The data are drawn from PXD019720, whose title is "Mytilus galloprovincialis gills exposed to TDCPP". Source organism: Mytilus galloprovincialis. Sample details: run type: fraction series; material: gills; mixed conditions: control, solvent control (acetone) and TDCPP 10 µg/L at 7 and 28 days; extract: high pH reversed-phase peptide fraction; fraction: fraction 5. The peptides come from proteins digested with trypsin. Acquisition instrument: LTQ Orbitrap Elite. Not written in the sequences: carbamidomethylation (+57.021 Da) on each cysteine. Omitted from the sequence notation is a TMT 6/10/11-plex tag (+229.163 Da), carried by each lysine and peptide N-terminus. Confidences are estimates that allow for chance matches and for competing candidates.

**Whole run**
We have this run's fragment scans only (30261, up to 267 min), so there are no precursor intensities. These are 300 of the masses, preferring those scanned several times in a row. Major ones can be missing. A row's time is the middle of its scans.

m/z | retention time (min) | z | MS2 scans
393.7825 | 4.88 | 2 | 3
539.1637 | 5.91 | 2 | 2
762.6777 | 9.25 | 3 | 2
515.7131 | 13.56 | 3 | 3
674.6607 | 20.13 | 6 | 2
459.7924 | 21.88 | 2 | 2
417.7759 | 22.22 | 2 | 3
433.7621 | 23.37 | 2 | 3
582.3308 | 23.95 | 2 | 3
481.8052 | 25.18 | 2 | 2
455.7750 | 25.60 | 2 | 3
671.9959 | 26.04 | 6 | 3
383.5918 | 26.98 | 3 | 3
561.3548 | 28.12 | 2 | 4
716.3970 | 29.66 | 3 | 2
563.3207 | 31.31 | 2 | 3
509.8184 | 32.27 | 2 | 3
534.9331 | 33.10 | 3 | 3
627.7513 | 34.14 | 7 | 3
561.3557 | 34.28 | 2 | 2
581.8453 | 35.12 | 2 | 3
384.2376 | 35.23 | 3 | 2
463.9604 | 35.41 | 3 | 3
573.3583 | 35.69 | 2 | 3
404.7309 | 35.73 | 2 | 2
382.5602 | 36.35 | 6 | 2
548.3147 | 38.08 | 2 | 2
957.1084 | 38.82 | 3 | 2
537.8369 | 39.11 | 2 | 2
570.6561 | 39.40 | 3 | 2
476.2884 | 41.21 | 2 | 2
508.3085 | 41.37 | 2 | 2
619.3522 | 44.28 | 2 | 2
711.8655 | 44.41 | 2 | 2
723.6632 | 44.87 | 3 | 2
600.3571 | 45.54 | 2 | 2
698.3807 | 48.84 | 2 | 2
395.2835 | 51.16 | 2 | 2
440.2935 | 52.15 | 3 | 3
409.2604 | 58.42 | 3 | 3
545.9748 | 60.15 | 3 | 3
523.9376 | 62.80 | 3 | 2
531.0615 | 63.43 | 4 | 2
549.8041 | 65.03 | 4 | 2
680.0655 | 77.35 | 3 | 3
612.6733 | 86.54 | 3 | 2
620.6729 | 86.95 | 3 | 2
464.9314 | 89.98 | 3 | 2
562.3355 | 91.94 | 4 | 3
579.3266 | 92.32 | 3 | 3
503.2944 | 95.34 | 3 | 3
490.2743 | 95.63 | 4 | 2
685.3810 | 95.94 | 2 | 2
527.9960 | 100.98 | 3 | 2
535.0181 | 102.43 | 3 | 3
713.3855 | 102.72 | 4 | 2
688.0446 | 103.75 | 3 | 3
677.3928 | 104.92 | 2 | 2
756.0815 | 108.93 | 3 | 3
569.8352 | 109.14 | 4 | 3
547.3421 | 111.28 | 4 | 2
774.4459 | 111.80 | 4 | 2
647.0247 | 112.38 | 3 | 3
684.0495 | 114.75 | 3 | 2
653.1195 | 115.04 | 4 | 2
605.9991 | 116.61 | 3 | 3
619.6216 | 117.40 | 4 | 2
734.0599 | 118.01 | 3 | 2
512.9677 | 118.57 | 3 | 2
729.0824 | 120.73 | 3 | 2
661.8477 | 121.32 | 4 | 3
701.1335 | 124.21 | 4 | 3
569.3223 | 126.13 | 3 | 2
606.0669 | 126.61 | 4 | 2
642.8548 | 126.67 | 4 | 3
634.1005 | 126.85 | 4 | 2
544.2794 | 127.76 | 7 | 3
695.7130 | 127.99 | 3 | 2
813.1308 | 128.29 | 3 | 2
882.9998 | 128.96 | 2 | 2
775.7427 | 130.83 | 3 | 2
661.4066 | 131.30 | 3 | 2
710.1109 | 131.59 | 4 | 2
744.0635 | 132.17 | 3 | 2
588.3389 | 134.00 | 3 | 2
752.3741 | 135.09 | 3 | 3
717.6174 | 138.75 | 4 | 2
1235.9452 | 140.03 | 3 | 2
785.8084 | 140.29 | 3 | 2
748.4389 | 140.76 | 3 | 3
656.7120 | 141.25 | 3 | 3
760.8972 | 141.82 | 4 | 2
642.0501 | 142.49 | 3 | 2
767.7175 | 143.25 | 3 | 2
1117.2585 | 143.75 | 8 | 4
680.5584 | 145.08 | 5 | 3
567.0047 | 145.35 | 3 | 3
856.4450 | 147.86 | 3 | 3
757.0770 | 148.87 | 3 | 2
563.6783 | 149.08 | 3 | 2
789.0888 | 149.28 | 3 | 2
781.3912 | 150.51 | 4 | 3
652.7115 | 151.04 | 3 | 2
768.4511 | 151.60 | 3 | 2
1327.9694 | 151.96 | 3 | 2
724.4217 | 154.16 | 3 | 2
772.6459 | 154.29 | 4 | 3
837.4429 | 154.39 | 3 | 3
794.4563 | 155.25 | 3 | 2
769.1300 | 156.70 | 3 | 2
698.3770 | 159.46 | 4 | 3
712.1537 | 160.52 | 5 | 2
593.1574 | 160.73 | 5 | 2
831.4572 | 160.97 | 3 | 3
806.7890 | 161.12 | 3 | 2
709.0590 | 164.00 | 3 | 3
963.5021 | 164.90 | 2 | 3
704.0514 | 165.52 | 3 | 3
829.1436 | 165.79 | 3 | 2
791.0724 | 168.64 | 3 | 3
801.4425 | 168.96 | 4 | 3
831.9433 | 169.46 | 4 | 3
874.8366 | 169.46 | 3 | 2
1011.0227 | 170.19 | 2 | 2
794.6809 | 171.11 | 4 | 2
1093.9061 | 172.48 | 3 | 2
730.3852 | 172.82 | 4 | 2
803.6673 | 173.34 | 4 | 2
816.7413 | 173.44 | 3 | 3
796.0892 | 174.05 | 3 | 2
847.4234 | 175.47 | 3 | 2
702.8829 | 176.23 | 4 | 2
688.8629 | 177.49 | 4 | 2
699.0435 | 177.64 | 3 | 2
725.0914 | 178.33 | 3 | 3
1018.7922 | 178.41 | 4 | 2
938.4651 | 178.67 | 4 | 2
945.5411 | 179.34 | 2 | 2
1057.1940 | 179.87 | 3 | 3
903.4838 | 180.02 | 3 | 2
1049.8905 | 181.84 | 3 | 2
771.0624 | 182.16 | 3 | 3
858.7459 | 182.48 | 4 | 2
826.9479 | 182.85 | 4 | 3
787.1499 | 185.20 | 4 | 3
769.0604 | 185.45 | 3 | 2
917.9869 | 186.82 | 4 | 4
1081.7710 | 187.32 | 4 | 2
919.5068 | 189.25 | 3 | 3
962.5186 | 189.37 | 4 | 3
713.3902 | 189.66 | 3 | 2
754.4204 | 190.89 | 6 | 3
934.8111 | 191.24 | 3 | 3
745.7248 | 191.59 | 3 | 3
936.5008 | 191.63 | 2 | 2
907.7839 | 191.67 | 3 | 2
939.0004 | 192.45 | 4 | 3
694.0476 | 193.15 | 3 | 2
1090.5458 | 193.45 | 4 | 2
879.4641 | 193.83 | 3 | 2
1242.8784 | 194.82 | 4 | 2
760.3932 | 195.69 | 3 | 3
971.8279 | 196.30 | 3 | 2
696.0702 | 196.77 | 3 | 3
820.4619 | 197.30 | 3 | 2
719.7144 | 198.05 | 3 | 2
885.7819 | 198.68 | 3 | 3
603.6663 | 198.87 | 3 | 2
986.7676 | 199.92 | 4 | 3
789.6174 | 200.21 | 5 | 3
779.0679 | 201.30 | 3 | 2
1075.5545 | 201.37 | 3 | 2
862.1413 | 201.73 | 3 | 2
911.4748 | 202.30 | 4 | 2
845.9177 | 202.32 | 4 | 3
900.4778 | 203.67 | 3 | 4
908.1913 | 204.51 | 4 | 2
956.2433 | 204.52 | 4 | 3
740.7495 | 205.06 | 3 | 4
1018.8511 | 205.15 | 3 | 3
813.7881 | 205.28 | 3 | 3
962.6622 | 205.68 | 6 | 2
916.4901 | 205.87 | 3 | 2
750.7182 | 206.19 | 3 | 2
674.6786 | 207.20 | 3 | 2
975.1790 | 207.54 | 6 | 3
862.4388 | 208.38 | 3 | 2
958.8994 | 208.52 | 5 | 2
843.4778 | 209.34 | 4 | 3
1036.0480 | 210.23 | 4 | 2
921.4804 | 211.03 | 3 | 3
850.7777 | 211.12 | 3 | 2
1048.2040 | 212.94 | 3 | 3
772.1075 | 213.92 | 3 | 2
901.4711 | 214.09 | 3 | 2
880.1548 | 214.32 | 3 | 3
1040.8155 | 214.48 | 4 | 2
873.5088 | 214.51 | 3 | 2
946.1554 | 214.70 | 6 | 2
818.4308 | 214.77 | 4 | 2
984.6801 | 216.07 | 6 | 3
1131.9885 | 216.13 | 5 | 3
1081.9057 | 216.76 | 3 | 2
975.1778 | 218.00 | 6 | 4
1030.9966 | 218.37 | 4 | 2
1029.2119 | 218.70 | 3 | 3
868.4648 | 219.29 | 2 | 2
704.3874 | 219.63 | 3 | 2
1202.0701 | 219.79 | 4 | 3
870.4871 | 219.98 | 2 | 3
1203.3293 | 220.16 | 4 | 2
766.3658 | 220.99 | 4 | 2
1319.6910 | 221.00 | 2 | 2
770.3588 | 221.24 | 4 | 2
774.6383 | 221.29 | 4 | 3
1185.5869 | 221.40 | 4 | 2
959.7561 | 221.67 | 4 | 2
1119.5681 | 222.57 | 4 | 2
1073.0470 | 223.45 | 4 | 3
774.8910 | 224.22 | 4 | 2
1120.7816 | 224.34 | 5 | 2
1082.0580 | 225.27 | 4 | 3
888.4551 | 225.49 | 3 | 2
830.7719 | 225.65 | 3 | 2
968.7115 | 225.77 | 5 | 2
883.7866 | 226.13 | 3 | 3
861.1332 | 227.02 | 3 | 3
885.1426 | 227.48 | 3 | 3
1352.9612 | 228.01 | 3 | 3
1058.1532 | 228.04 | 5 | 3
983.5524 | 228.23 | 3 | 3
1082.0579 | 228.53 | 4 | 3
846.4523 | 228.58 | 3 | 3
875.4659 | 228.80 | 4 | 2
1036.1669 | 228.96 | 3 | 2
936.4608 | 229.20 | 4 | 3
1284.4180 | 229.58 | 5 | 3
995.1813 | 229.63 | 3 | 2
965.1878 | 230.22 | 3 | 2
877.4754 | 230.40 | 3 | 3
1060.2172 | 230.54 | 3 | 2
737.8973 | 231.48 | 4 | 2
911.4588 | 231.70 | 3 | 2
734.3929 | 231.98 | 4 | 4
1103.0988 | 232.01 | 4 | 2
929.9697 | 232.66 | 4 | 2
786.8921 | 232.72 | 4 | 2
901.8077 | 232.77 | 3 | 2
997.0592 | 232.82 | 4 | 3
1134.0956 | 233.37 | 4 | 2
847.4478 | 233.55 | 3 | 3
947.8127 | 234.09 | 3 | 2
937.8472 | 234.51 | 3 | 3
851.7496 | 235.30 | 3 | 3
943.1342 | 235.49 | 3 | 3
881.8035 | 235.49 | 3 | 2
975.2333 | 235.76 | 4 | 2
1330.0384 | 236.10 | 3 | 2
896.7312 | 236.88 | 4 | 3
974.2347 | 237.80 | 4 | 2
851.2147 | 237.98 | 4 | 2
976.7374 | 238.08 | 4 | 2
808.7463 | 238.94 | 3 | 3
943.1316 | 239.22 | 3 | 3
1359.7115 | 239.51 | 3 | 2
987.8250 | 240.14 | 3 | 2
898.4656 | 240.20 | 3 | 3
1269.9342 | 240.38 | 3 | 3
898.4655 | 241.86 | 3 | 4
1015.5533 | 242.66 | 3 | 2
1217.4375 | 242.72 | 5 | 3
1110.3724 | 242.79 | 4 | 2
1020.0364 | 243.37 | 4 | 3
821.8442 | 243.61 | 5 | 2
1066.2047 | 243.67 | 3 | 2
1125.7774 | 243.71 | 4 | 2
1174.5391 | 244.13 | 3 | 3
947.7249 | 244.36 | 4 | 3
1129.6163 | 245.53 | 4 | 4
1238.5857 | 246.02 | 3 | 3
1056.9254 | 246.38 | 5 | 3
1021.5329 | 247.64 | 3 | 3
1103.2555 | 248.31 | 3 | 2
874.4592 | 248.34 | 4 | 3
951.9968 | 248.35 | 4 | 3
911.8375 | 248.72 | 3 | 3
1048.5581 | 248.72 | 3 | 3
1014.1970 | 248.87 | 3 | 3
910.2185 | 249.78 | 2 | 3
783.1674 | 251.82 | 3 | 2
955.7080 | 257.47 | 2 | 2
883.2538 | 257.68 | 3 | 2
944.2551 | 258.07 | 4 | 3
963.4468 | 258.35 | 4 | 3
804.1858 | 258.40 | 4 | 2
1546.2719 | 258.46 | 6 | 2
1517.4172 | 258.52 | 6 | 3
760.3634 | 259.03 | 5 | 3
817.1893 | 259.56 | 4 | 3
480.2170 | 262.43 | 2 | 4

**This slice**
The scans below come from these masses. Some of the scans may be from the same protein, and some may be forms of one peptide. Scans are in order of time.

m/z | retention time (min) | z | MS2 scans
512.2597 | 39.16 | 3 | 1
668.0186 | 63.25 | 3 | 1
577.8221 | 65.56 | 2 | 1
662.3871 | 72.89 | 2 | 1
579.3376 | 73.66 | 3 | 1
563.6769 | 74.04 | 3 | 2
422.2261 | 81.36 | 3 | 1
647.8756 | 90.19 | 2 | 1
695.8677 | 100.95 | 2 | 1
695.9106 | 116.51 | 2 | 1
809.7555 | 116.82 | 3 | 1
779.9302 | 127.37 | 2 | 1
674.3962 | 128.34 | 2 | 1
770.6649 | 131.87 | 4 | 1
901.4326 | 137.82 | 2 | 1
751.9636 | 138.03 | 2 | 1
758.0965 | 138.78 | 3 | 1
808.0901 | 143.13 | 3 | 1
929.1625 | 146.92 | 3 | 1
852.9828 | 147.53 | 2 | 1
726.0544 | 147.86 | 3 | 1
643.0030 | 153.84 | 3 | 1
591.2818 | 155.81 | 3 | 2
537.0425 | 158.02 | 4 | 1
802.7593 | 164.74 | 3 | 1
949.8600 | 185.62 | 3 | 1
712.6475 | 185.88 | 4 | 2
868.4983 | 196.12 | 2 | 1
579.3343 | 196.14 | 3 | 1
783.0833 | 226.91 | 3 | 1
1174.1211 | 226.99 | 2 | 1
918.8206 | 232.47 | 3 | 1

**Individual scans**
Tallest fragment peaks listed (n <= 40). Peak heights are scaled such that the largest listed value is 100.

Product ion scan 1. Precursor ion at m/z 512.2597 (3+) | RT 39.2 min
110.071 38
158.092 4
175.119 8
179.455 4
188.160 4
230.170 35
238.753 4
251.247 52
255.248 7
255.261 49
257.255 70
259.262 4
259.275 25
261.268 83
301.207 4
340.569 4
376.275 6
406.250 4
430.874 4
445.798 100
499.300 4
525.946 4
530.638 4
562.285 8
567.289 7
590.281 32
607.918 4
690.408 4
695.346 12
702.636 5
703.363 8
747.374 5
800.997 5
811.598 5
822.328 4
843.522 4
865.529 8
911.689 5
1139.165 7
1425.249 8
Possible sequences: {"ACEIHQTQYR": "99%"}
From: Carnitine O-palmitoyltransferase 1, liver isoform (MGAL_10B024330, A0A8B6C958)
Peak labels: 175.12 = y1 | 567.29 = y4 | 695.35 = y5 | 301.21 = b1 | 590.28 = b3 | 703.36 = b4 | 158.09 = y1-NH3 | 562.29 = a3 | 110.07 = immonium H | 230.17 = intact tag

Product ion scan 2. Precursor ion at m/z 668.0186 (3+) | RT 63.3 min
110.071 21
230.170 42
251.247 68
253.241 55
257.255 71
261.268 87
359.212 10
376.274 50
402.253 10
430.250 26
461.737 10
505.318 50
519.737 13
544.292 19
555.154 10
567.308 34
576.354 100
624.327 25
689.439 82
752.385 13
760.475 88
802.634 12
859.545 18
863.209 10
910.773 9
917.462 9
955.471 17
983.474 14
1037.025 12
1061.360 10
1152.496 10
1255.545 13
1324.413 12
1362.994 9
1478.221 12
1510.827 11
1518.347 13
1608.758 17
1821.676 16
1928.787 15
Possible sequences: {"EAHGQSGSCVALAEK": "99%"}
From: Argininosuccinate lyase (MGAL_10B042487, A0A8B6D9X9)
Peak labels: 376.27 = y1 | 505.32 = y2 | 576.35 = y3 | 689.44 = y4 | 760.48 = y5 | 859.55 = y6 | 359.21 = b1 | 430.25 = b2 | 567.31 = b3 | 624.33 = b4 | 752.39 = b5 | 983.47 = b8 | 1608.76 = b14-H2O | 402.25 = a2 | 110.07 = immonium H | 230.17 = intact tag

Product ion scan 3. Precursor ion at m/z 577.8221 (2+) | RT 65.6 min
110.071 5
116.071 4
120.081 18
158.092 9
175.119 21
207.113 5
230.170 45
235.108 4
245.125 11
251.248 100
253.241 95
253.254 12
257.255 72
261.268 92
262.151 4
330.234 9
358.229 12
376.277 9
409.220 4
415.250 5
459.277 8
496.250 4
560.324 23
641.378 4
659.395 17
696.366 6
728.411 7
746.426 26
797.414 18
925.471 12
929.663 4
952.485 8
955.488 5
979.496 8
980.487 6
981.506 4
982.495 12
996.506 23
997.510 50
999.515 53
Possible sequences: {"QTTVSFSR": "99%"}
From: Dynein axonemal intermediate chain 4 (MGAL_10B011448, A0A8B6H5P5)
Peak labels: 175.12 = y1 | 262.15 = y2 | 409.22 = y3 | 496.25 = y4 | 696.37 = y6 | 797.41 = y7 | 358.23 = b1 | 459.28 = b2 | 560.32 = b3 | 659.40 = b4 | 746.43 = b5 | 158.09 = y1-NH3 | 245.13 = y2-NH3 | 641.38 = b4-H2O | 728.41 = b5-H2O | 330.23 = a1 | 120.08 = immonium F | 230.17 = intact tag

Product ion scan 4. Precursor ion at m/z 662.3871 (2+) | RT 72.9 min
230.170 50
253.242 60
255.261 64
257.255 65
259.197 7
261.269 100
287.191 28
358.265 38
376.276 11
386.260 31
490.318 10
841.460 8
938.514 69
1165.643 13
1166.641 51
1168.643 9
Possible sequences: {"GVPSTYNK": "99%"}
From: Argininosuccinate lyase (MGAL_10B042487, A0A8B6D9X9)
Peak labels: 376.28 = y1 | 490.32 = y2 | 841.46 = y5 | 938.51 = y6 | 287.19 = b1 | 386.26 = b2 | 259.20 = a1 | 358.27 = a2 | 230.17 = intact tag

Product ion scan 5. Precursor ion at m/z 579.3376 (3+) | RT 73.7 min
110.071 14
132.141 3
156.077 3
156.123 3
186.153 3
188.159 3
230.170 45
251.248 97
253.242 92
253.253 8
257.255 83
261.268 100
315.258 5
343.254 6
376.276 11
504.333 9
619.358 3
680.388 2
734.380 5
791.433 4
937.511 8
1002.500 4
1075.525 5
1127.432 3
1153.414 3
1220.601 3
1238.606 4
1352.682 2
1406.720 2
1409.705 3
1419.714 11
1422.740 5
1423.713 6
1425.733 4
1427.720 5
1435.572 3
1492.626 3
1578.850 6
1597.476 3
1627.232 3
Possible sequences: {"LMGNKDDQK": "85%"}
From: Glycerol-3-phosphate dehydrogenase (MGAL_10B063927, A0A8B6FJG6)
Peak labels: 376.28 = y1 | 504.33 = y2 | 619.36 = y3 | 734.38 = y4 | 343.25 = b1 | 315.26 = a1 | 230.17 = intact tag

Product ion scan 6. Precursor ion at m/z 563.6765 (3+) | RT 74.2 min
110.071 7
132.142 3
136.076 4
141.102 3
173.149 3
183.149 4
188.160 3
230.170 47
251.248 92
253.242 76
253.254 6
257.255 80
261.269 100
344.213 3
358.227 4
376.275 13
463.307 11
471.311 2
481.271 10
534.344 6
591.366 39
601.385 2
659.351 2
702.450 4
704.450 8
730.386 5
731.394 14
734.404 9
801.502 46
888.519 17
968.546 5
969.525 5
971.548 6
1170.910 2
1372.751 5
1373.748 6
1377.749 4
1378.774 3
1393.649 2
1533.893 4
Possible sequences: {"KDADPIGASK": "99%"}
From: Coatomer subunit beta (MGAL_10B014351, A0A8B6F1F4)
Peak labels: 376.28 = y1 | 463.31 = y2 | 534.34 = y3 | 591.37 = y4 | 704.45 = y5 | 801.50 = y6 | 702.45 = b2 | 888.52 = b4 | 344.21 = y5-NH3++ | 968.55 = b5-NH3 | 230.17 = intact tag

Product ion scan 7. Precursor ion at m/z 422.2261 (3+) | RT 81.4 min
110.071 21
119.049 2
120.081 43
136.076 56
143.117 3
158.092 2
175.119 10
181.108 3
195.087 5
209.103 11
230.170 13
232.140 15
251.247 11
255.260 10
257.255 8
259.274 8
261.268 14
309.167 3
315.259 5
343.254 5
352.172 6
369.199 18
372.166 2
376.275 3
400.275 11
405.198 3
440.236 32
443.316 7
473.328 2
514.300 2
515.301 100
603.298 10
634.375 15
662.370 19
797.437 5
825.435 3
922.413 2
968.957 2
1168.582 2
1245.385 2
Possible sequences: {"IGDFYAHGR": "99%"}
From: DOMON domain-containing protein (MGAL_10B072194, A0A8B6E7W6)
Peak labels: 175.12 = y1 | 232.14 = y2 | 369.20 = y3 | 440.24 = y4 | 603.30 = y5 | 922.41 = y8 | 343.25 = b1 | 400.28 = b2 | 515.30 = b3 | 662.37 = b4 | 825.44 = b5 | 158.09 = y1-NH3 | 352.17 = y3-NH3 | 315.26 = a1 | 634.38 = a4 | 797.44 = a5 | 181.11 = int. AH-CO | 195.09 = int. HG | 209.10 = int. AH | 372.17 = int. YAH | 110.07 = immonium H | 120.08 = immonium F | 136.08 = immonium Y | 230.17 = intact tag

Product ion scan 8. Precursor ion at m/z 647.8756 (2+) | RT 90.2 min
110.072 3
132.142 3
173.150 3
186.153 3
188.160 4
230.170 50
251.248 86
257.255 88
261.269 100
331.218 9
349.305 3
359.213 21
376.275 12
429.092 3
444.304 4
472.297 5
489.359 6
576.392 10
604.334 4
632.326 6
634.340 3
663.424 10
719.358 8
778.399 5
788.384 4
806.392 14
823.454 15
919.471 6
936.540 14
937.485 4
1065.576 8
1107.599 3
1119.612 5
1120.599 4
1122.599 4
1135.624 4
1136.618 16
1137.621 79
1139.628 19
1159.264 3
Possible sequences: {"ELCSSLK": "95%"}
From: Dynein axonemal assembly factor 5 TPR repeats domain-containing protein (MGAL_10B021926, A0A8B6HS34)
Peak labels: 376.28 = y1 | 489.36 = y2 | 576.39 = y3 | 663.42 = y4 | 823.45 = y5 | 936.54 = y6 | 359.21 = b1 | 472.30 = b2 | 632.33 = b3 | 719.36 = b4 | 806.39 = b5 | 919.47 = b6 | 788.38 = b5-H2O | 331.22 = a1 | 444.30 = a2 | 604.33 = a3 | 778.40 = a5 | 230.17 = intact tag

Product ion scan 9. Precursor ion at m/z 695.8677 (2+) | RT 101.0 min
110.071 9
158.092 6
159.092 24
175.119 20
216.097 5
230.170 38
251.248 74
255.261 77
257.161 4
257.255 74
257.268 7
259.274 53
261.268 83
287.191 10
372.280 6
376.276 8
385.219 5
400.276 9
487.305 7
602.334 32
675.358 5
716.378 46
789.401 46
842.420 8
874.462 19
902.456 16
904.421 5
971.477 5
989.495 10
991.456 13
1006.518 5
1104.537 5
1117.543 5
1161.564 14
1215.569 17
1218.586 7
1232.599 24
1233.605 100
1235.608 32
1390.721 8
Possible sequences: {"GLSDNWSQVR": "99%"}
From: Dynein axonemal assembly factor 5 TPR repeats domain-containing protein (MGAL_10B021926, A0A8B6HS34)
Peak labels: 175.12 = y1 | 675.36 = y5 | 789.40 = y6 | 904.42 = y7 | 991.46 = y8 | 1104.54 = y9 | 287.19 = b1 | 400.28 = b2 | 487.31 = b3 | 602.33 = b4 | 716.38 = b5 | 902.46 = b6 | 989.50 = b7 | 1117.54 = b8 | 158.09 = y1-NH3 | 257.16 = y2-NH3 | 385.22 = y3-NH3 | 971.48 = b7-H2O | 372.28 = a2 | 874.46 = a6 | 1390.72 = p | 159.09 = immonium W | 230.17 = intact tag

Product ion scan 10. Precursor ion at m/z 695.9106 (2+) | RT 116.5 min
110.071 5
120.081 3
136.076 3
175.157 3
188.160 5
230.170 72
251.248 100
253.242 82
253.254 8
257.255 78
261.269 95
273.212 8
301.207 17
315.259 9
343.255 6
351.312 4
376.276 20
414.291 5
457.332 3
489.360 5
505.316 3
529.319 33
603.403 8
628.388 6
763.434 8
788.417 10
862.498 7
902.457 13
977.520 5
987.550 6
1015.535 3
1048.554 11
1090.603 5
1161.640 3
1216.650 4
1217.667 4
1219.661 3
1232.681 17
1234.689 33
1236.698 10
Possible sequences: {"AIDVCNLK": "99%"}
From: Glycerol-3-phosphate dehydrogenase (MGAL_10B063927, A0A8B6FJG6)
Peak labels: 376.28 = y1 | 489.36 = y2 | 603.40 = y3 | 763.43 = y4 | 862.50 = y5 | 977.52 = y6 | 1090.60 = y7 | 301.21 = b1 | 414.29 = b2 | 529.32 = b3 | 628.39 = b4 | 788.42 = b5 | 902.46 = b6 | 1015.54 = b7 | 273.21 = a1 | 987.55 = a7 | 230.17 = intact tag

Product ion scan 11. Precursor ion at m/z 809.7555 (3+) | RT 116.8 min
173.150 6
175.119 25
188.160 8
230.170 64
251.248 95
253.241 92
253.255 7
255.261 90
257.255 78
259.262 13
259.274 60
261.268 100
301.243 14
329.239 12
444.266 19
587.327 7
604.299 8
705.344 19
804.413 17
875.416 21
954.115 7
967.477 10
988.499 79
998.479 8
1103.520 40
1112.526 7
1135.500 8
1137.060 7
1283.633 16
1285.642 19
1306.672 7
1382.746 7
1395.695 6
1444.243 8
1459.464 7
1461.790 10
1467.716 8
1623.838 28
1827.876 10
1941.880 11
Possible sequences: {"VDCTVYKDICQANQVR": "99%"}
From: Thioredoxin domain-containing protein 5 (MGAL_10B041593, A0A8B6BT38)
Peak labels: 175.12 = y1 | 587.33 = y5 | 875.42 = y7 | 988.50 = y8 | 1103.52 = y9 | 1623.84 = y11 | 329.24 = b1 | 444.27 = b2 | 604.30 = b3 | 705.34 = b4 | 804.41 = b5 | 967.48 = b6 | 301.24 = a1 | 230.17 = intact tag

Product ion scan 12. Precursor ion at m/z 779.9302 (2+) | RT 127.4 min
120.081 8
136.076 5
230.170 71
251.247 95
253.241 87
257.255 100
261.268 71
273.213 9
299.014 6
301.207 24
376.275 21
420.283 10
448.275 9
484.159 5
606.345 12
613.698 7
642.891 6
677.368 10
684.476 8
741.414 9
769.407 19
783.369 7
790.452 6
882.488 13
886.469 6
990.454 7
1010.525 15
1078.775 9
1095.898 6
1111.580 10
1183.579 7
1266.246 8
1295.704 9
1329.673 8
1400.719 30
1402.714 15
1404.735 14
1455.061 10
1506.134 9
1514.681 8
Possible sequences: {"AFTGYLGEDK": "99%"}
From: S-formylglutathione hydrolase (MGAL_10B010033, A0A8B6ED11)
Peak labels: 376.28 = y1 | 677.37 = y4 | 790.45 = y5 | 1010.53 = y7 | 1111.58 = y8 | 301.21 = b1 | 448.28 = b2 | 606.35 = b4 | 769.41 = b5 | 882.49 = b6 | 1183.58 = b9 | 273.21 = a1 | 420.28 = a2 | 741.41 = a5 | 120.08 = immonium F | 136.08 = immonium Y | 230.17 = intact tag

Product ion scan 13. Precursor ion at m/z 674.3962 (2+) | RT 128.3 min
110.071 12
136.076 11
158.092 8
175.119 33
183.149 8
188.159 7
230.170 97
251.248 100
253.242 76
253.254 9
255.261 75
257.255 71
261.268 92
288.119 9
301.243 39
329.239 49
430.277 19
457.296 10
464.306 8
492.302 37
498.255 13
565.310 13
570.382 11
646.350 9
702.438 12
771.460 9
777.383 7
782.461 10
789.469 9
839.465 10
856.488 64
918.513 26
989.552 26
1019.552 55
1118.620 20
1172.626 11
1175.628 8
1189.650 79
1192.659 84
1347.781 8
Possible sequences: {"VYPISEALAR": "99%"}
From: Adenylate/nucleoside-diphosphate kinase (MGAL_10B006334, A0A8B6FU46)
Peak labels: 175.12 = y1 | 430.28 = y4 | 646.35 = y6 | 856.49 = y8 | 1019.55 = y9 | 329.24 = b1 | 492.30 = b2 | 702.44 = b4 | 789.47 = b5 | 918.51 = b6 | 989.55 = b7 | 158.09 = y1-NH3 | 839.47 = y8-NH3 | 771.46 = b5-H2O | 301.24 = a1 | 464.31 = a2 | 1347.78 = p | 288.12 = int. SEA | 498.26 = int. PISEA | 136.08 = immonium Y | 230.17 = intact tag

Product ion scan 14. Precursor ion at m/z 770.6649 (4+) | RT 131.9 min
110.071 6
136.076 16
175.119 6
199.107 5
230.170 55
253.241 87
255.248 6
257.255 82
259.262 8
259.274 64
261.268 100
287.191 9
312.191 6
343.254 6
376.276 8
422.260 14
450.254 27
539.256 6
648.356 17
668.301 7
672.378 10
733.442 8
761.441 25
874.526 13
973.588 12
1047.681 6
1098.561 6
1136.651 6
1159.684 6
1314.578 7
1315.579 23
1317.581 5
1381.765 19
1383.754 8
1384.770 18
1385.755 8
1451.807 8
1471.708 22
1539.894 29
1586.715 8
Possible sequences: {"GYPTLIVYKN[Deamidated]GEMKEEYSGGR": "90%"}
From: Thioredoxin domain-containing protein 5 (MGAL_10B041593, A0A8B6BT38)
Peak labels: 175.12 = y1 | 539.26 = y5 | 668.30 = y6 | 1471.71 = y11 | 1586.72 = y12 | 287.19 = b1 | 450.25 = b2 | 648.36 = b4 | 761.44 = b5 | 874.53 = b6 | 973.59 = b7 | 1136.65 = b8 | 422.26 = a2 | 733.44 = a5 | 312.19 = int. PTL | 136.08 = immonium Y | 230.17 = intact tag

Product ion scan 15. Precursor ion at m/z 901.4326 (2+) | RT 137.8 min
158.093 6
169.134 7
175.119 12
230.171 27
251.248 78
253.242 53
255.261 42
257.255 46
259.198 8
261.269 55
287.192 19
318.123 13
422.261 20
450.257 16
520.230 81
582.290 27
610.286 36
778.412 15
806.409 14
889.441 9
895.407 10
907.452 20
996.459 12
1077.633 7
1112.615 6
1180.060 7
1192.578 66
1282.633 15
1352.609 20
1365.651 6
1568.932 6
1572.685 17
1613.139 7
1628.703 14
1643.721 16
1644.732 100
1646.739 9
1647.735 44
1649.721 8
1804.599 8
Possible sequences: {"GYCPVTFLDGQCR": "99%"}
From: Adenylate/nucleoside-diphosphate kinase (MGAL_10B006334, A0A8B6FU46)
Peak labels: 175.12 = y1 | 520.23 = y4 | 895.41 = y7 | 996.46 = y8 | 1192.58 = y10 | 1352.61 = y11 | 287.19 = b1 | 450.26 = b2 | 610.29 = b3 | 806.41 = b5 | 907.45 = b6 | 1282.63 = b9 | 158.09 = y1-NH3 | 318.12 = y2-NH3 | 889.44 = b6-H2O | 259.20 = a1 | 422.26 = a2 | 582.29 = a3 | 778.41 = a5 | 230.17 = intact tag

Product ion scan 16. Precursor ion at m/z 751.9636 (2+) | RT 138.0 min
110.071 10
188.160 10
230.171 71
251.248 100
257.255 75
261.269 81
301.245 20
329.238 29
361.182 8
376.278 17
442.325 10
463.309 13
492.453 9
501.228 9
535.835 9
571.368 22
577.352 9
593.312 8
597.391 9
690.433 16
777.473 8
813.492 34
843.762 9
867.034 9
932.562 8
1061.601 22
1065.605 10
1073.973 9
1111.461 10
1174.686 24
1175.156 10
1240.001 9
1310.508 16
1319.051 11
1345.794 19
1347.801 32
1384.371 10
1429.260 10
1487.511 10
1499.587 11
Possible sequences: {"VIELEINSK": "99%"}
From: Adenylate/nucleoside-diphosphate kinase (MGAL_10B006334, A0A8B6FU46)
Peak labels: 376.28 = y1 | 463.31 = y2 | 577.35 = y3 | 690.43 = y4 | 932.56 = y6 | 1061.60 = y7 | 1174.69 = y8 | 329.24 = b1 | 442.33 = b2 | 571.37 = b3 | 813.49 = b5 | 301.25 = a1 | 230.17 = intact tag

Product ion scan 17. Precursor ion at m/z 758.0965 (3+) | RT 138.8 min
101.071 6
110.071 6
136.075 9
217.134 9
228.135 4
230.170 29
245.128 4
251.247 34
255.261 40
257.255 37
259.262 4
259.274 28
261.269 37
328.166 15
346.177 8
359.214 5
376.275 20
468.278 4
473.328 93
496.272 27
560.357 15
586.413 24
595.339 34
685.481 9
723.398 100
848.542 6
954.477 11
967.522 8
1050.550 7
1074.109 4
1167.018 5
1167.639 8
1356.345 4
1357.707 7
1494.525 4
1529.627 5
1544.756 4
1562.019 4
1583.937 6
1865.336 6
Possible sequences: {"EHVQPFTVQEYVLPK": "99%"}
From: Uncharacterized protein (MGAL_10B067178, A0A8B6BNE8)
Peak labels: 376.28 = y1 | 473.33 = y2 | 586.41 = y3 | 685.48 = y4 | 848.54 = y5 | 359.21 = b1 | 496.27 = b2 | 595.34 = b3 | 723.40 = b4 | 967.52 = b6 | 1167.64 = b8 | 1050.55 = b7-H2O | 468.28 = a2 | 217.13 = int. PF-CO | 228.14 = int. VQ | 245.13 = int. PF | 328.17 = int. PFT-H2O | 346.18 = int. PFT | 101.07 = immonium Q | 110.07 = immonium H | 136.08 = immonium Y | 230.17 = intact tag

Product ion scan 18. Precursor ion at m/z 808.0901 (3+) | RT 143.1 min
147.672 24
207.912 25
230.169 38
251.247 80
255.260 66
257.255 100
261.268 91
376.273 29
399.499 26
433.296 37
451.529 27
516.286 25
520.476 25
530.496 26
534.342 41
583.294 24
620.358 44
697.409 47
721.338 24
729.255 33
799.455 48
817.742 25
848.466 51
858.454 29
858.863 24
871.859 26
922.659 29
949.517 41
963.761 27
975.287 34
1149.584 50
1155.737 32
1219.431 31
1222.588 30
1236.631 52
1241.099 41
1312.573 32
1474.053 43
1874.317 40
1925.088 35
Possible sequences: {"VQYLDTAESM[Oxidation]QLTYTGK": "99%"}
From: VWFA domain-containing protein (MGAL_10B053114, A0A8B6EJF4)
Peak labels: 376.27 = y1 | 433.30 = y2 | 534.34 = y3 | 697.41 = y4 | 620.36 = b3 | 848.47 = b5 | 949.52 = b6 | 1149.58 = b8 | 1236.63 = b9 | 230.17 = intact tag

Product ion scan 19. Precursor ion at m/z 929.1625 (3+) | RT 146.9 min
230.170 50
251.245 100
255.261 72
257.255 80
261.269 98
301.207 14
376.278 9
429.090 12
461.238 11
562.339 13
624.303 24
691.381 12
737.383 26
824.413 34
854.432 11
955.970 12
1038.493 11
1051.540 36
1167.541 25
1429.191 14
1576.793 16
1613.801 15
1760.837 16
Possible sequences: {"ACYLSLNPLKEESMEGEK": "99%"}
From: Centractin (MGAL_10B091562, A0A8B6FXI7)
Peak labels: 376.28 = y1 | 562.34 = y3 | 691.38 = y4 | 1038.49 = y7 | 1167.54 = y8 | 301.21 = b1 | 461.24 = b2 | 624.30 = b3 | 737.38 = b4 | 824.41 = b5 | 1051.54 = b7 | 230.17 = intact tag

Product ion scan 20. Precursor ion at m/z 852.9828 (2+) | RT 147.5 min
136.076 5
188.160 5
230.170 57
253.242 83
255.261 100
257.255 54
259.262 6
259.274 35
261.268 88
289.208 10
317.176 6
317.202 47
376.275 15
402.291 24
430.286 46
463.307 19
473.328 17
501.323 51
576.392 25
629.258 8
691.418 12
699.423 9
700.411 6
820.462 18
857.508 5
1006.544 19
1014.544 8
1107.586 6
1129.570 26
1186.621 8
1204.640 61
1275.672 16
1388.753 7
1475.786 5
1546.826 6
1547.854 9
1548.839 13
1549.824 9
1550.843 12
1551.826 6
Possible sequences: {"SLAPTWEDLSK": "99%"}
From: Thioredoxin domain-containing protein 5 (MGAL_10B041593, A0A8B6BT38)
Peak labels: 376.28 = y1 | 463.31 = y2 | 576.39 = y3 | 691.42 = y4 | 820.46 = y5 | 1006.54 = y6 | 1107.59 = y7 | 1204.64 = y8 | 1275.67 = y9 | 1388.75 = y10 | 317.20 = b1 | 430.29 = b2 | 501.32 = b3 | 699.42 = b5 | 1014.54 = b7 | 1129.57 = b8 | 1186.62 = y8-H2O | 289.21 = a1 | 402.29 = a2 | 473.33 = a3 | 629.26 = int. PTWED | 230.17 = intact tag

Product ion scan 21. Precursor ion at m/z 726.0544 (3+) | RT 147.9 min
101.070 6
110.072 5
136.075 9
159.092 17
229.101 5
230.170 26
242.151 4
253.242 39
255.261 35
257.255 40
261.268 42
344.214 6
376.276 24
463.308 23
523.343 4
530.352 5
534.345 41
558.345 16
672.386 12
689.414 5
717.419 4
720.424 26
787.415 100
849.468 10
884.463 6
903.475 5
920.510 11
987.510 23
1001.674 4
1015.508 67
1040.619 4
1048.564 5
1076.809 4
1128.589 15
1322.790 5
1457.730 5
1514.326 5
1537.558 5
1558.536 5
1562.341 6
Possible sequences: {"NTINDPMIQAEWASK": "99%"}
From: Myosin heavy chain (MGAL_10B091605, A0A8B6F4D6)
Peak labels: 376.28 = y1 | 463.31 = y2 | 534.35 = y3 | 720.42 = y4 | 849.47 = y5 | 920.51 = y6 | 1048.56 = y7 | 344.21 = b1 | 558.35 = b3 | 672.39 = b4 | 787.42 = b5 | 884.46 = b6 | 1015.51 = b7 | 1128.59 = b8 | 903.48 = y6-NH3 | 530.35 = a3 | 987.51 = a7 | 229.10 = int. PM | 242.15 = int. IQ | 101.07 = immonium Q | 159.09 = immonium W | 230.17 = intact tag

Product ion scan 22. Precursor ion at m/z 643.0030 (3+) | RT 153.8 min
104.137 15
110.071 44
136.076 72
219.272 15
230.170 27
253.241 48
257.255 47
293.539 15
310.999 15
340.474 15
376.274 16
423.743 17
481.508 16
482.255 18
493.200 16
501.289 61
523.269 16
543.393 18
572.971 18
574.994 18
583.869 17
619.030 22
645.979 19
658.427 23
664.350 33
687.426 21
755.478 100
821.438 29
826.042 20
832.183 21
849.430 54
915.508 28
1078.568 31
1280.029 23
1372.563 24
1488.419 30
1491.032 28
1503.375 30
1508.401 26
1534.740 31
Possible sequences: {"VGDYGQYCPVSLALR": "90%"}
From: Adenylate/nucleoside-diphosphate kinase (MGAL_10B006334, A0A8B6FU46)
Peak labels: 658.43 = y6 | 755.48 = y7 | 915.51 = y8 | 1078.57 = y9 | 501.29 = b3 | 664.35 = b4 | 849.43 = b6 | 821.44 = a6 | 136.08 = immonium Y | 230.17 = intact tag

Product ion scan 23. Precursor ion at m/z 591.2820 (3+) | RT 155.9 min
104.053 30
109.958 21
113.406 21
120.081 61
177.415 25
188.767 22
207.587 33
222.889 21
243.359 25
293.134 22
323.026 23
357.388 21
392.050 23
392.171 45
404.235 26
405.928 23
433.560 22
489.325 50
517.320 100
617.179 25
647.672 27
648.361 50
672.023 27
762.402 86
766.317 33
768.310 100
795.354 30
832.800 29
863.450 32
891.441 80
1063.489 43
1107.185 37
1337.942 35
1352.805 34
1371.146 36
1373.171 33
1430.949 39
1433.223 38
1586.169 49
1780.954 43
Possible sequences: {"SSLMNEIFNDGCR": "99%"}
From: Coatomer subunit beta (MGAL_10B014351, A0A8B6F1F4)
Peak labels: 392.17 = y3 | 768.31 = y6 | 404.24 = b2 | 517.32 = b3 | 648.36 = b4 | 762.40 = b5 | 891.44 = b6 | 489.33 = a3 | 863.45 = a6 | 104.05 = immonium M | 120.08 = immonium F

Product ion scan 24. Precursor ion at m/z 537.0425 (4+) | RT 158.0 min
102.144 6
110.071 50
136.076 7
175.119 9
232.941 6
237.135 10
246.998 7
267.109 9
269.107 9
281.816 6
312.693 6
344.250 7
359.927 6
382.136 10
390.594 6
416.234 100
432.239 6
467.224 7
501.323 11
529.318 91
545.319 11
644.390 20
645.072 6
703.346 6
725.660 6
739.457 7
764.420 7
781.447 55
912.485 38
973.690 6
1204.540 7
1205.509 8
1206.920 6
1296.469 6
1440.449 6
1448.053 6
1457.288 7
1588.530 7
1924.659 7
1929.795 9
Possible sequences: {"ADLPILDEHMHVIWAR": "99%"}
From: DOMON domain-containing protein (MGAL_10B072194, A0A8B6E7W6)
Peak labels: 175.12 = y1 | 432.24 = y3 | 545.32 = y4 | 644.39 = y5 | 781.45 = y6 | 912.49 = y7 | 416.23 = b2 | 529.32 = b3 | 739.46 = b5 | 764.42 = y6-NH3 | 501.32 = a3 | 237.14 = int. HV | 267.11 = int. EH | 269.11 = int. HM | 382.14 = int. DEH | 110.07 = immonium H

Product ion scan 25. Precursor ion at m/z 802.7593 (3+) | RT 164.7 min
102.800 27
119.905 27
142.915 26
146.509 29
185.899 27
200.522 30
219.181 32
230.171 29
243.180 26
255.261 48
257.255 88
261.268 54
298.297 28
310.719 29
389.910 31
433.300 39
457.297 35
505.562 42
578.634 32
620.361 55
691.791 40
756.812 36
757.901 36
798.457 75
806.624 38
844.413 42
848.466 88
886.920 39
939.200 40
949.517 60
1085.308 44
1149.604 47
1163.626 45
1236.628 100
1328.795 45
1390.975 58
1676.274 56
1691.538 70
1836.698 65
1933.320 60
Relative to scan 18, the neutral mass is about 15.99 Da lighter. Shared peaks include that scan's b3, b5, b6, b8, b9 and y2.
Possible sequences: {"VQYLDTAESMQLTYTGK": "99%"}
From: VWFA domain-containing protein (MGAL_10B053114, A0A8B6EJF4)
Peak labels: 433.30 = y2 | 798.46 = y5 | 457.30 = b2 | 620.36 = b3 | 848.47 = b5 | 949.52 = b6 | 1149.60 = b8 | 1236.63 = b9 | 230.17 = intact tag

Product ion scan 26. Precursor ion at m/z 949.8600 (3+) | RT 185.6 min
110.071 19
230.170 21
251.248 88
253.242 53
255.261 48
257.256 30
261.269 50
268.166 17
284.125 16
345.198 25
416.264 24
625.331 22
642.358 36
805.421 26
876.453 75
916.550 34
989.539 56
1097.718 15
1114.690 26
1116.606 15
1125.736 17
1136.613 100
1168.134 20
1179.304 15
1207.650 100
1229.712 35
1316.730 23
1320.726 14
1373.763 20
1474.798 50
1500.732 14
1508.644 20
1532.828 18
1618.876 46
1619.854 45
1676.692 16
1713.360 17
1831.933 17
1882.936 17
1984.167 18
Possible sequences: {"DVKDVVDSGPGLAFIAYPEGIAR": "99%"}
From: Transporter (MGAL_10B035031, A0A8B6HP71)
Peak labels: 416.26 = y4 | 642.36 = y6 | 805.42 = y7 | 876.45 = y8 | 989.54 = y9 | 1136.61 = y10 | 1207.65 = y11 | 1320.73 = y12 | 1474.80 = y14 | 1618.88 = y16 | 345.20 = b1 | 916.55 = b4 | 1114.69 = b6 | 1229.71 = b7 | 1316.73 = b8 | 1373.76 = b9 | 625.33 = y6-NH3 | 268.17 = int. PGL | 284.13 = int. PEG | 230.17 = intact tag

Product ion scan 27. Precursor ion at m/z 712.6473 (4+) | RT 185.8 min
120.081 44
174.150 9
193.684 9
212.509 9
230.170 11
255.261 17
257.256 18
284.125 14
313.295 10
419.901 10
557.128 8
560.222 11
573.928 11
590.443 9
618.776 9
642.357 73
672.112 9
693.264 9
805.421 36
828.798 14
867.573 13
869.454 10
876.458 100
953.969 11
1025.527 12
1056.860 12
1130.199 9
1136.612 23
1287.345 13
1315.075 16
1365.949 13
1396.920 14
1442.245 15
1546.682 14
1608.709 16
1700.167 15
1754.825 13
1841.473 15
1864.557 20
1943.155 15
The same neutral mass as scan 26, at another charge and at about the same time. Shared peaks include scan 26's y6, y7, y8 and y10.
Possible sequences: {"DVKDVVDSGPGLAFIAYPEGIAR": "60%"}
From: Transporter (MGAL_10B035031, A0A8B6HP71), if the peptide is right
Peak labels: 642.36 = y6 | 805.42 = y7 | 876.46 = y8 | 1136.61 = y10 | 284.13 = int. PEG | 120.08 = immonium F | 230.17 = intact tag

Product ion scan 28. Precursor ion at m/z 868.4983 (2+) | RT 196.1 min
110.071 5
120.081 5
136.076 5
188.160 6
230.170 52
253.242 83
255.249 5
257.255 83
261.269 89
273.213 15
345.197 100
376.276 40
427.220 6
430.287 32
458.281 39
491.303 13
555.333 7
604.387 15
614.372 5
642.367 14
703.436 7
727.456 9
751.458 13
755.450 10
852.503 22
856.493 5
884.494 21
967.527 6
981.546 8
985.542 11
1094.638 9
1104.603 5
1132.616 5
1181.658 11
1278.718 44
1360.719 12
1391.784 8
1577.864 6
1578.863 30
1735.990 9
Possible sequences: {"DLPSLETFLDK": "99%"}
From: Thioredoxin domain-containing protein 5 (MGAL_10B041593, A0A8B6BT38)
Peak labels: 376.28 = y1 | 491.30 = y2 | 604.39 = y3 | 751.46 = y4 | 852.50 = y5 | 981.55 = y6 | 1094.64 = y7 | 1181.66 = y8 | 1278.72 = y9 | 345.20 = b1 | 458.28 = b2 | 555.33 = b3 | 642.37 = b4 | 755.45 = b5 | 884.49 = b6 | 985.54 = b7 | 1132.62 = b8 | 1360.72 = b10 | 967.53 = b7-H2O | 430.29 = a2 | 614.37 = a4 | 727.46 = a5 | 856.49 = a6 | 1735.99 = p | 427.22 = int. PSLE | 120.08 = immonium F | 230.17 = intact tag

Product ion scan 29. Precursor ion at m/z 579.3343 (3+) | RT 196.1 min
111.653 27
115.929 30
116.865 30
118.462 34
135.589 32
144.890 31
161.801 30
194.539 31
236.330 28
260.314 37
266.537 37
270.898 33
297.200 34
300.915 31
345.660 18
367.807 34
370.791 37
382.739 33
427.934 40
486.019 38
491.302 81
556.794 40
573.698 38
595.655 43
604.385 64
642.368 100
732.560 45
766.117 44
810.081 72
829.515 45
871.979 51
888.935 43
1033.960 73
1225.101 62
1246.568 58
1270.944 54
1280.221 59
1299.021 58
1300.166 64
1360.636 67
Same neutral mass as scan 28, at another charge and at about the same time. The peaks in common include scan 28's b4, y2 and y3.
Possible sequences: {"DLPSLETFLDK": "90%"}
From: Thioredoxin domain-containing protein 5 (MGAL_10B041593, A0A8B6BT38)
Peak labels: 491.30 = y2 | 604.39 = y3 | 642.37 = b4

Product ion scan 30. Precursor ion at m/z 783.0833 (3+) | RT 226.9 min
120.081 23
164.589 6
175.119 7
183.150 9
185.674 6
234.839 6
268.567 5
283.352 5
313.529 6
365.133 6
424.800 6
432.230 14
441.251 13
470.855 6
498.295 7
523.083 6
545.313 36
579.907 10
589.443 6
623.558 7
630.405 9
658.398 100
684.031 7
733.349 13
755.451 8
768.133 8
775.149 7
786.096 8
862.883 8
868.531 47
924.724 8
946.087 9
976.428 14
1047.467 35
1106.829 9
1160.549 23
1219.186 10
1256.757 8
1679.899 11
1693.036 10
Possible sequences: {"SDLIPLFTALAQDEQDSVR": "99%"}
From: Serine/threonine-protein phosphatase 2A regulatory subunit A (MGAL_10B028679, A0A8B6HB25)
Peak labels: 175.12 = y1 | 733.35 = y6 | 976.43 = y8 | 1047.47 = y9 | 1160.55 = y10 | 432.23 = b2 | 545.31 = b3 | 658.40 = b4 | 755.45 = b5 | 868.53 = b6 | 630.41 = a4 | 120.08 = immonium F

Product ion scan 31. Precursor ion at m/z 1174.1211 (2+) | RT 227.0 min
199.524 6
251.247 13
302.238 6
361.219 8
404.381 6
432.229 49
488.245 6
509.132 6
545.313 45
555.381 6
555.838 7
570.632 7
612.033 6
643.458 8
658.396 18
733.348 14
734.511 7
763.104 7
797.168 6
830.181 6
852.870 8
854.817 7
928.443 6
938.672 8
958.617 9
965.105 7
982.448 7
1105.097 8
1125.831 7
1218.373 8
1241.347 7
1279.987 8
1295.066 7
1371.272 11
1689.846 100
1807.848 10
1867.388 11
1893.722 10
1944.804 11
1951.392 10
The same neutral mass as scan 30, at another charge and at about the same time. Recurring here: that scan's b2, b3, b4 and y6.
Possible sequences: {"SDLIPLFTALAQDEQDSVR": "90%"}
From: Serine/threonine-protein phosphatase 2A regulatory subunit A (MGAL_10B028679, A0A8B6HB25)
Peak labels: 361.22 = y3 | 733.35 = y6 | 1689.85 = y15 | 432.23 = b2 | 545.31 = b3 | 658.40 = b4

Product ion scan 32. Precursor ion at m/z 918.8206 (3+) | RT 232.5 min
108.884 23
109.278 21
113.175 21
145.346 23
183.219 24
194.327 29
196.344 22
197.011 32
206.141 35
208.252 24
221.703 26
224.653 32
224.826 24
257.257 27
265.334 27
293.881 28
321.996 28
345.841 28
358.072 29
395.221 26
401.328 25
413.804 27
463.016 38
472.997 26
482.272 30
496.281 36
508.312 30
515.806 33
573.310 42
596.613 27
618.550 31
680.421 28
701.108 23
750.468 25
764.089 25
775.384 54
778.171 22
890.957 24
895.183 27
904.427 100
Possible sequences: {"VEDMAELTCLNEASVLFNLK": "60%"}
From: Myosin heavy chain (MGAL_10B091605, A0A8B6F4D6), if the peptide is right
Peak labels: 750.47 = y4 | 573.31 = b3 | 775.38 = b5 | 904.43 = b6

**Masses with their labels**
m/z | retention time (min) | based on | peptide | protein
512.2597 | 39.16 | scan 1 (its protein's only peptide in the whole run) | ACEIHQTQYR | Carnitine O-palmitoyltransferase 1, liver isoform (A0A8B6C958) (rests on one peptide)
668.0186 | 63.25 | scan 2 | EAHGQSGSCVALAEK | Argininosuccinate lyase (A0A8B6D9X9)
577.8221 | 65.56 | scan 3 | QTTVSFSR | Dynein axonemal intermediate chain 4 (A0A8B6H5P5)
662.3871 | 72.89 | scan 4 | GVPSTYNK | Argininosuccinate lyase (A0A8B6D9X9)
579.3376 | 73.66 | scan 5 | LMGNKDDQK | Glycerol-3-phosphate dehydrogenase (A0A8B6FJG6)
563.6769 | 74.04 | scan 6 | KDADPIGASK | Coatomer subunit beta (A0A8B6F1F4)
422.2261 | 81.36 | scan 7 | IGDFYAHGR | DOMON domain-containing protein (A0A8B6E7W6)
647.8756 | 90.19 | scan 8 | ELCSSLK | Dynein axonemal assembly factor 5 TPR repeats domain-containing protein (A0A8B6HS34)
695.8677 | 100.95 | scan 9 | GLSDNWSQVR | Dynein axonemal assembly factor 5 TPR repeats domain-containing protein (A0A8B6HS34)
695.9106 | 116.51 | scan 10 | AIDVCNLK | Glycerol-3-phosphate dehydrogenase (A0A8B6FJG6)
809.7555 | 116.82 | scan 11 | VDCTVYKDICQANQVR | Thioredoxin domain-containing protein 5 (A0A8B6BT38)
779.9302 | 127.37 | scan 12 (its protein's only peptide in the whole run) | AFTGYLGEDK | S-formylglutathione hydrolase (A0A8B6ED11) (rests on one peptide)
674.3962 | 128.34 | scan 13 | VYPISEALAR | Adenylate/nucleoside-diphosphate kinase (A0A8B6FU46)
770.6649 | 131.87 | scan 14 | GYPTLIVYKN[Deamidated]GEMKEEYSGGR | Thioredoxin domain-containing protein 5 (A0A8B6BT38)
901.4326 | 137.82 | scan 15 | GYCPVTFLDGQCR | Adenylate/nucleoside-diphosphate kinase (A0A8B6FU46)
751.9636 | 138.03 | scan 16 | VIELEINSK | Adenylate/nucleoside-diphosphate kinase (A0A8B6FU46)
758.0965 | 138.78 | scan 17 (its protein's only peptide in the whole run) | EHVQPFTVQEYVLPK | Uncharacterized protein (A0A8B6BNE8) (rests on one peptide)
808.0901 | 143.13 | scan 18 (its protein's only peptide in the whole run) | VQYLDTAESM[Oxidation]QLTYTGK | VWFA domain-containing protein (A0A8B6EJF4) (rests on one peptide)
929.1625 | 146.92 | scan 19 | ACYLSLNPLKEESMEGEK | Centractin (A0A8B6FXI7)
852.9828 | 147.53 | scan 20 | SLAPTWEDLSK | Thioredoxin domain-containing protein 5 (A0A8B6BT38)
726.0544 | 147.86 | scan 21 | NTINDPMIQAEWASK | Myosin heavy chain (A0A8B6F4D6)
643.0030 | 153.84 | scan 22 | VGDYGQYCPVSLALR | Adenylate/nucleoside-diphosphate kinase (A0A8B6FU46)
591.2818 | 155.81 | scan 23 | SSLMNEIFNDGCR | Coatomer subunit beta (A0A8B6F1F4)
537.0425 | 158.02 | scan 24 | ADLPILDEHMHVIWAR | DOMON domain-containing protein (A0A8B6E7W6)
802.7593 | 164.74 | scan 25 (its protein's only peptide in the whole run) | VQYLDTAESMQLTYTGK | VWFA domain-containing protein (A0A8B6EJF4) (rests on one peptide)
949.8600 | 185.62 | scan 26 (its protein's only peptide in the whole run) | DVKDVVDSGPGLAFIAYPEGIAR | Transporter (A0A8B6HP71) (rests on one peptide)
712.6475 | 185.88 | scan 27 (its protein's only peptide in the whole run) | DVKDVVDSGPGLAFIAYPEGIAR (uncertain) | Transporter (A0A8B6HP71), if the peptide is right (rests on one peptide)
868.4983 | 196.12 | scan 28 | DLPSLETFLDK | Thioredoxin domain-containing protein 5 (A0A8B6BT38)
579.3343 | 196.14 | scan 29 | DLPSLETFLDK | Thioredoxin domain-containing protein 5 (A0A8B6BT38)
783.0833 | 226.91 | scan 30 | SDLIPLFTALAQDEQDSVR | Serine/threonine-protein phosphatase 2A regulatory subunit A (A0A8B6HB25)
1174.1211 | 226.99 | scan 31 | SDLIPLFTALAQDEQDSVR | Serine/threonine-protein phosphatase 2A regulatory subunit A (A0A8B6HB25)
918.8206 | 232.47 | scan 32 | VEDMAELTCLNEASVLFNLK (uncertain) | Myosin heavy chain (A0A8B6F4D6), if the peptide is right

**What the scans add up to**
- Scans 2 and 4: 2 peptides of Argininosuccinate lyase (MGAL_10B042487, A0A8B6D9X9). These scans cover residues 263-270 and 333-347 of its 411 residues.
- Scans 5 and 10: 2 peptides of Glycerol-3-phosphate dehydrogenase (MGAL_10B063927, A0A8B6FJG6). These scans cover residues 399-407 and 551-558 of its 822 residues.
- Scans 6 and 23: 2 peptides of Coatomer subunit beta (MGAL_10B014351, A0A8B6F1F4). These scans cover residues 643-655 and 721-730 of its 977 residues.
- Scans 7 and 24: 2 peptides of DOMON domain-containing protein (MGAL_10B072194, A0A8B6E7W6). These scans cover residues 840-848 and 889-904 of its 1277 residues.
- Scans 8 and 9: 2 peptides of Dynein axonemal assembly factor 5 TPR repeats domain-containing protein (MGAL_10B021926, A0A8B6HS34). These scans cover residues 8-14 and 269-278 of its 677 residues.
- Scans 11, 14, 20, 28 and 29: 4 peptides of Thioredoxin domain-containing protein 5 (MGAL_10B041593, A0A8B6BT38). These scans cover residues 351-382, 436-446 and 459-474 of its 517 residues.
- Scans 13, 15, 16 and 22: 4 peptides of Adenylate/nucleoside-diphosphate kinase (MGAL_10B006334, A0A8B6FU46). These scans cover residues 787-796, 981-989, 1096-1110 and 1185-1197 of its 1372 residues.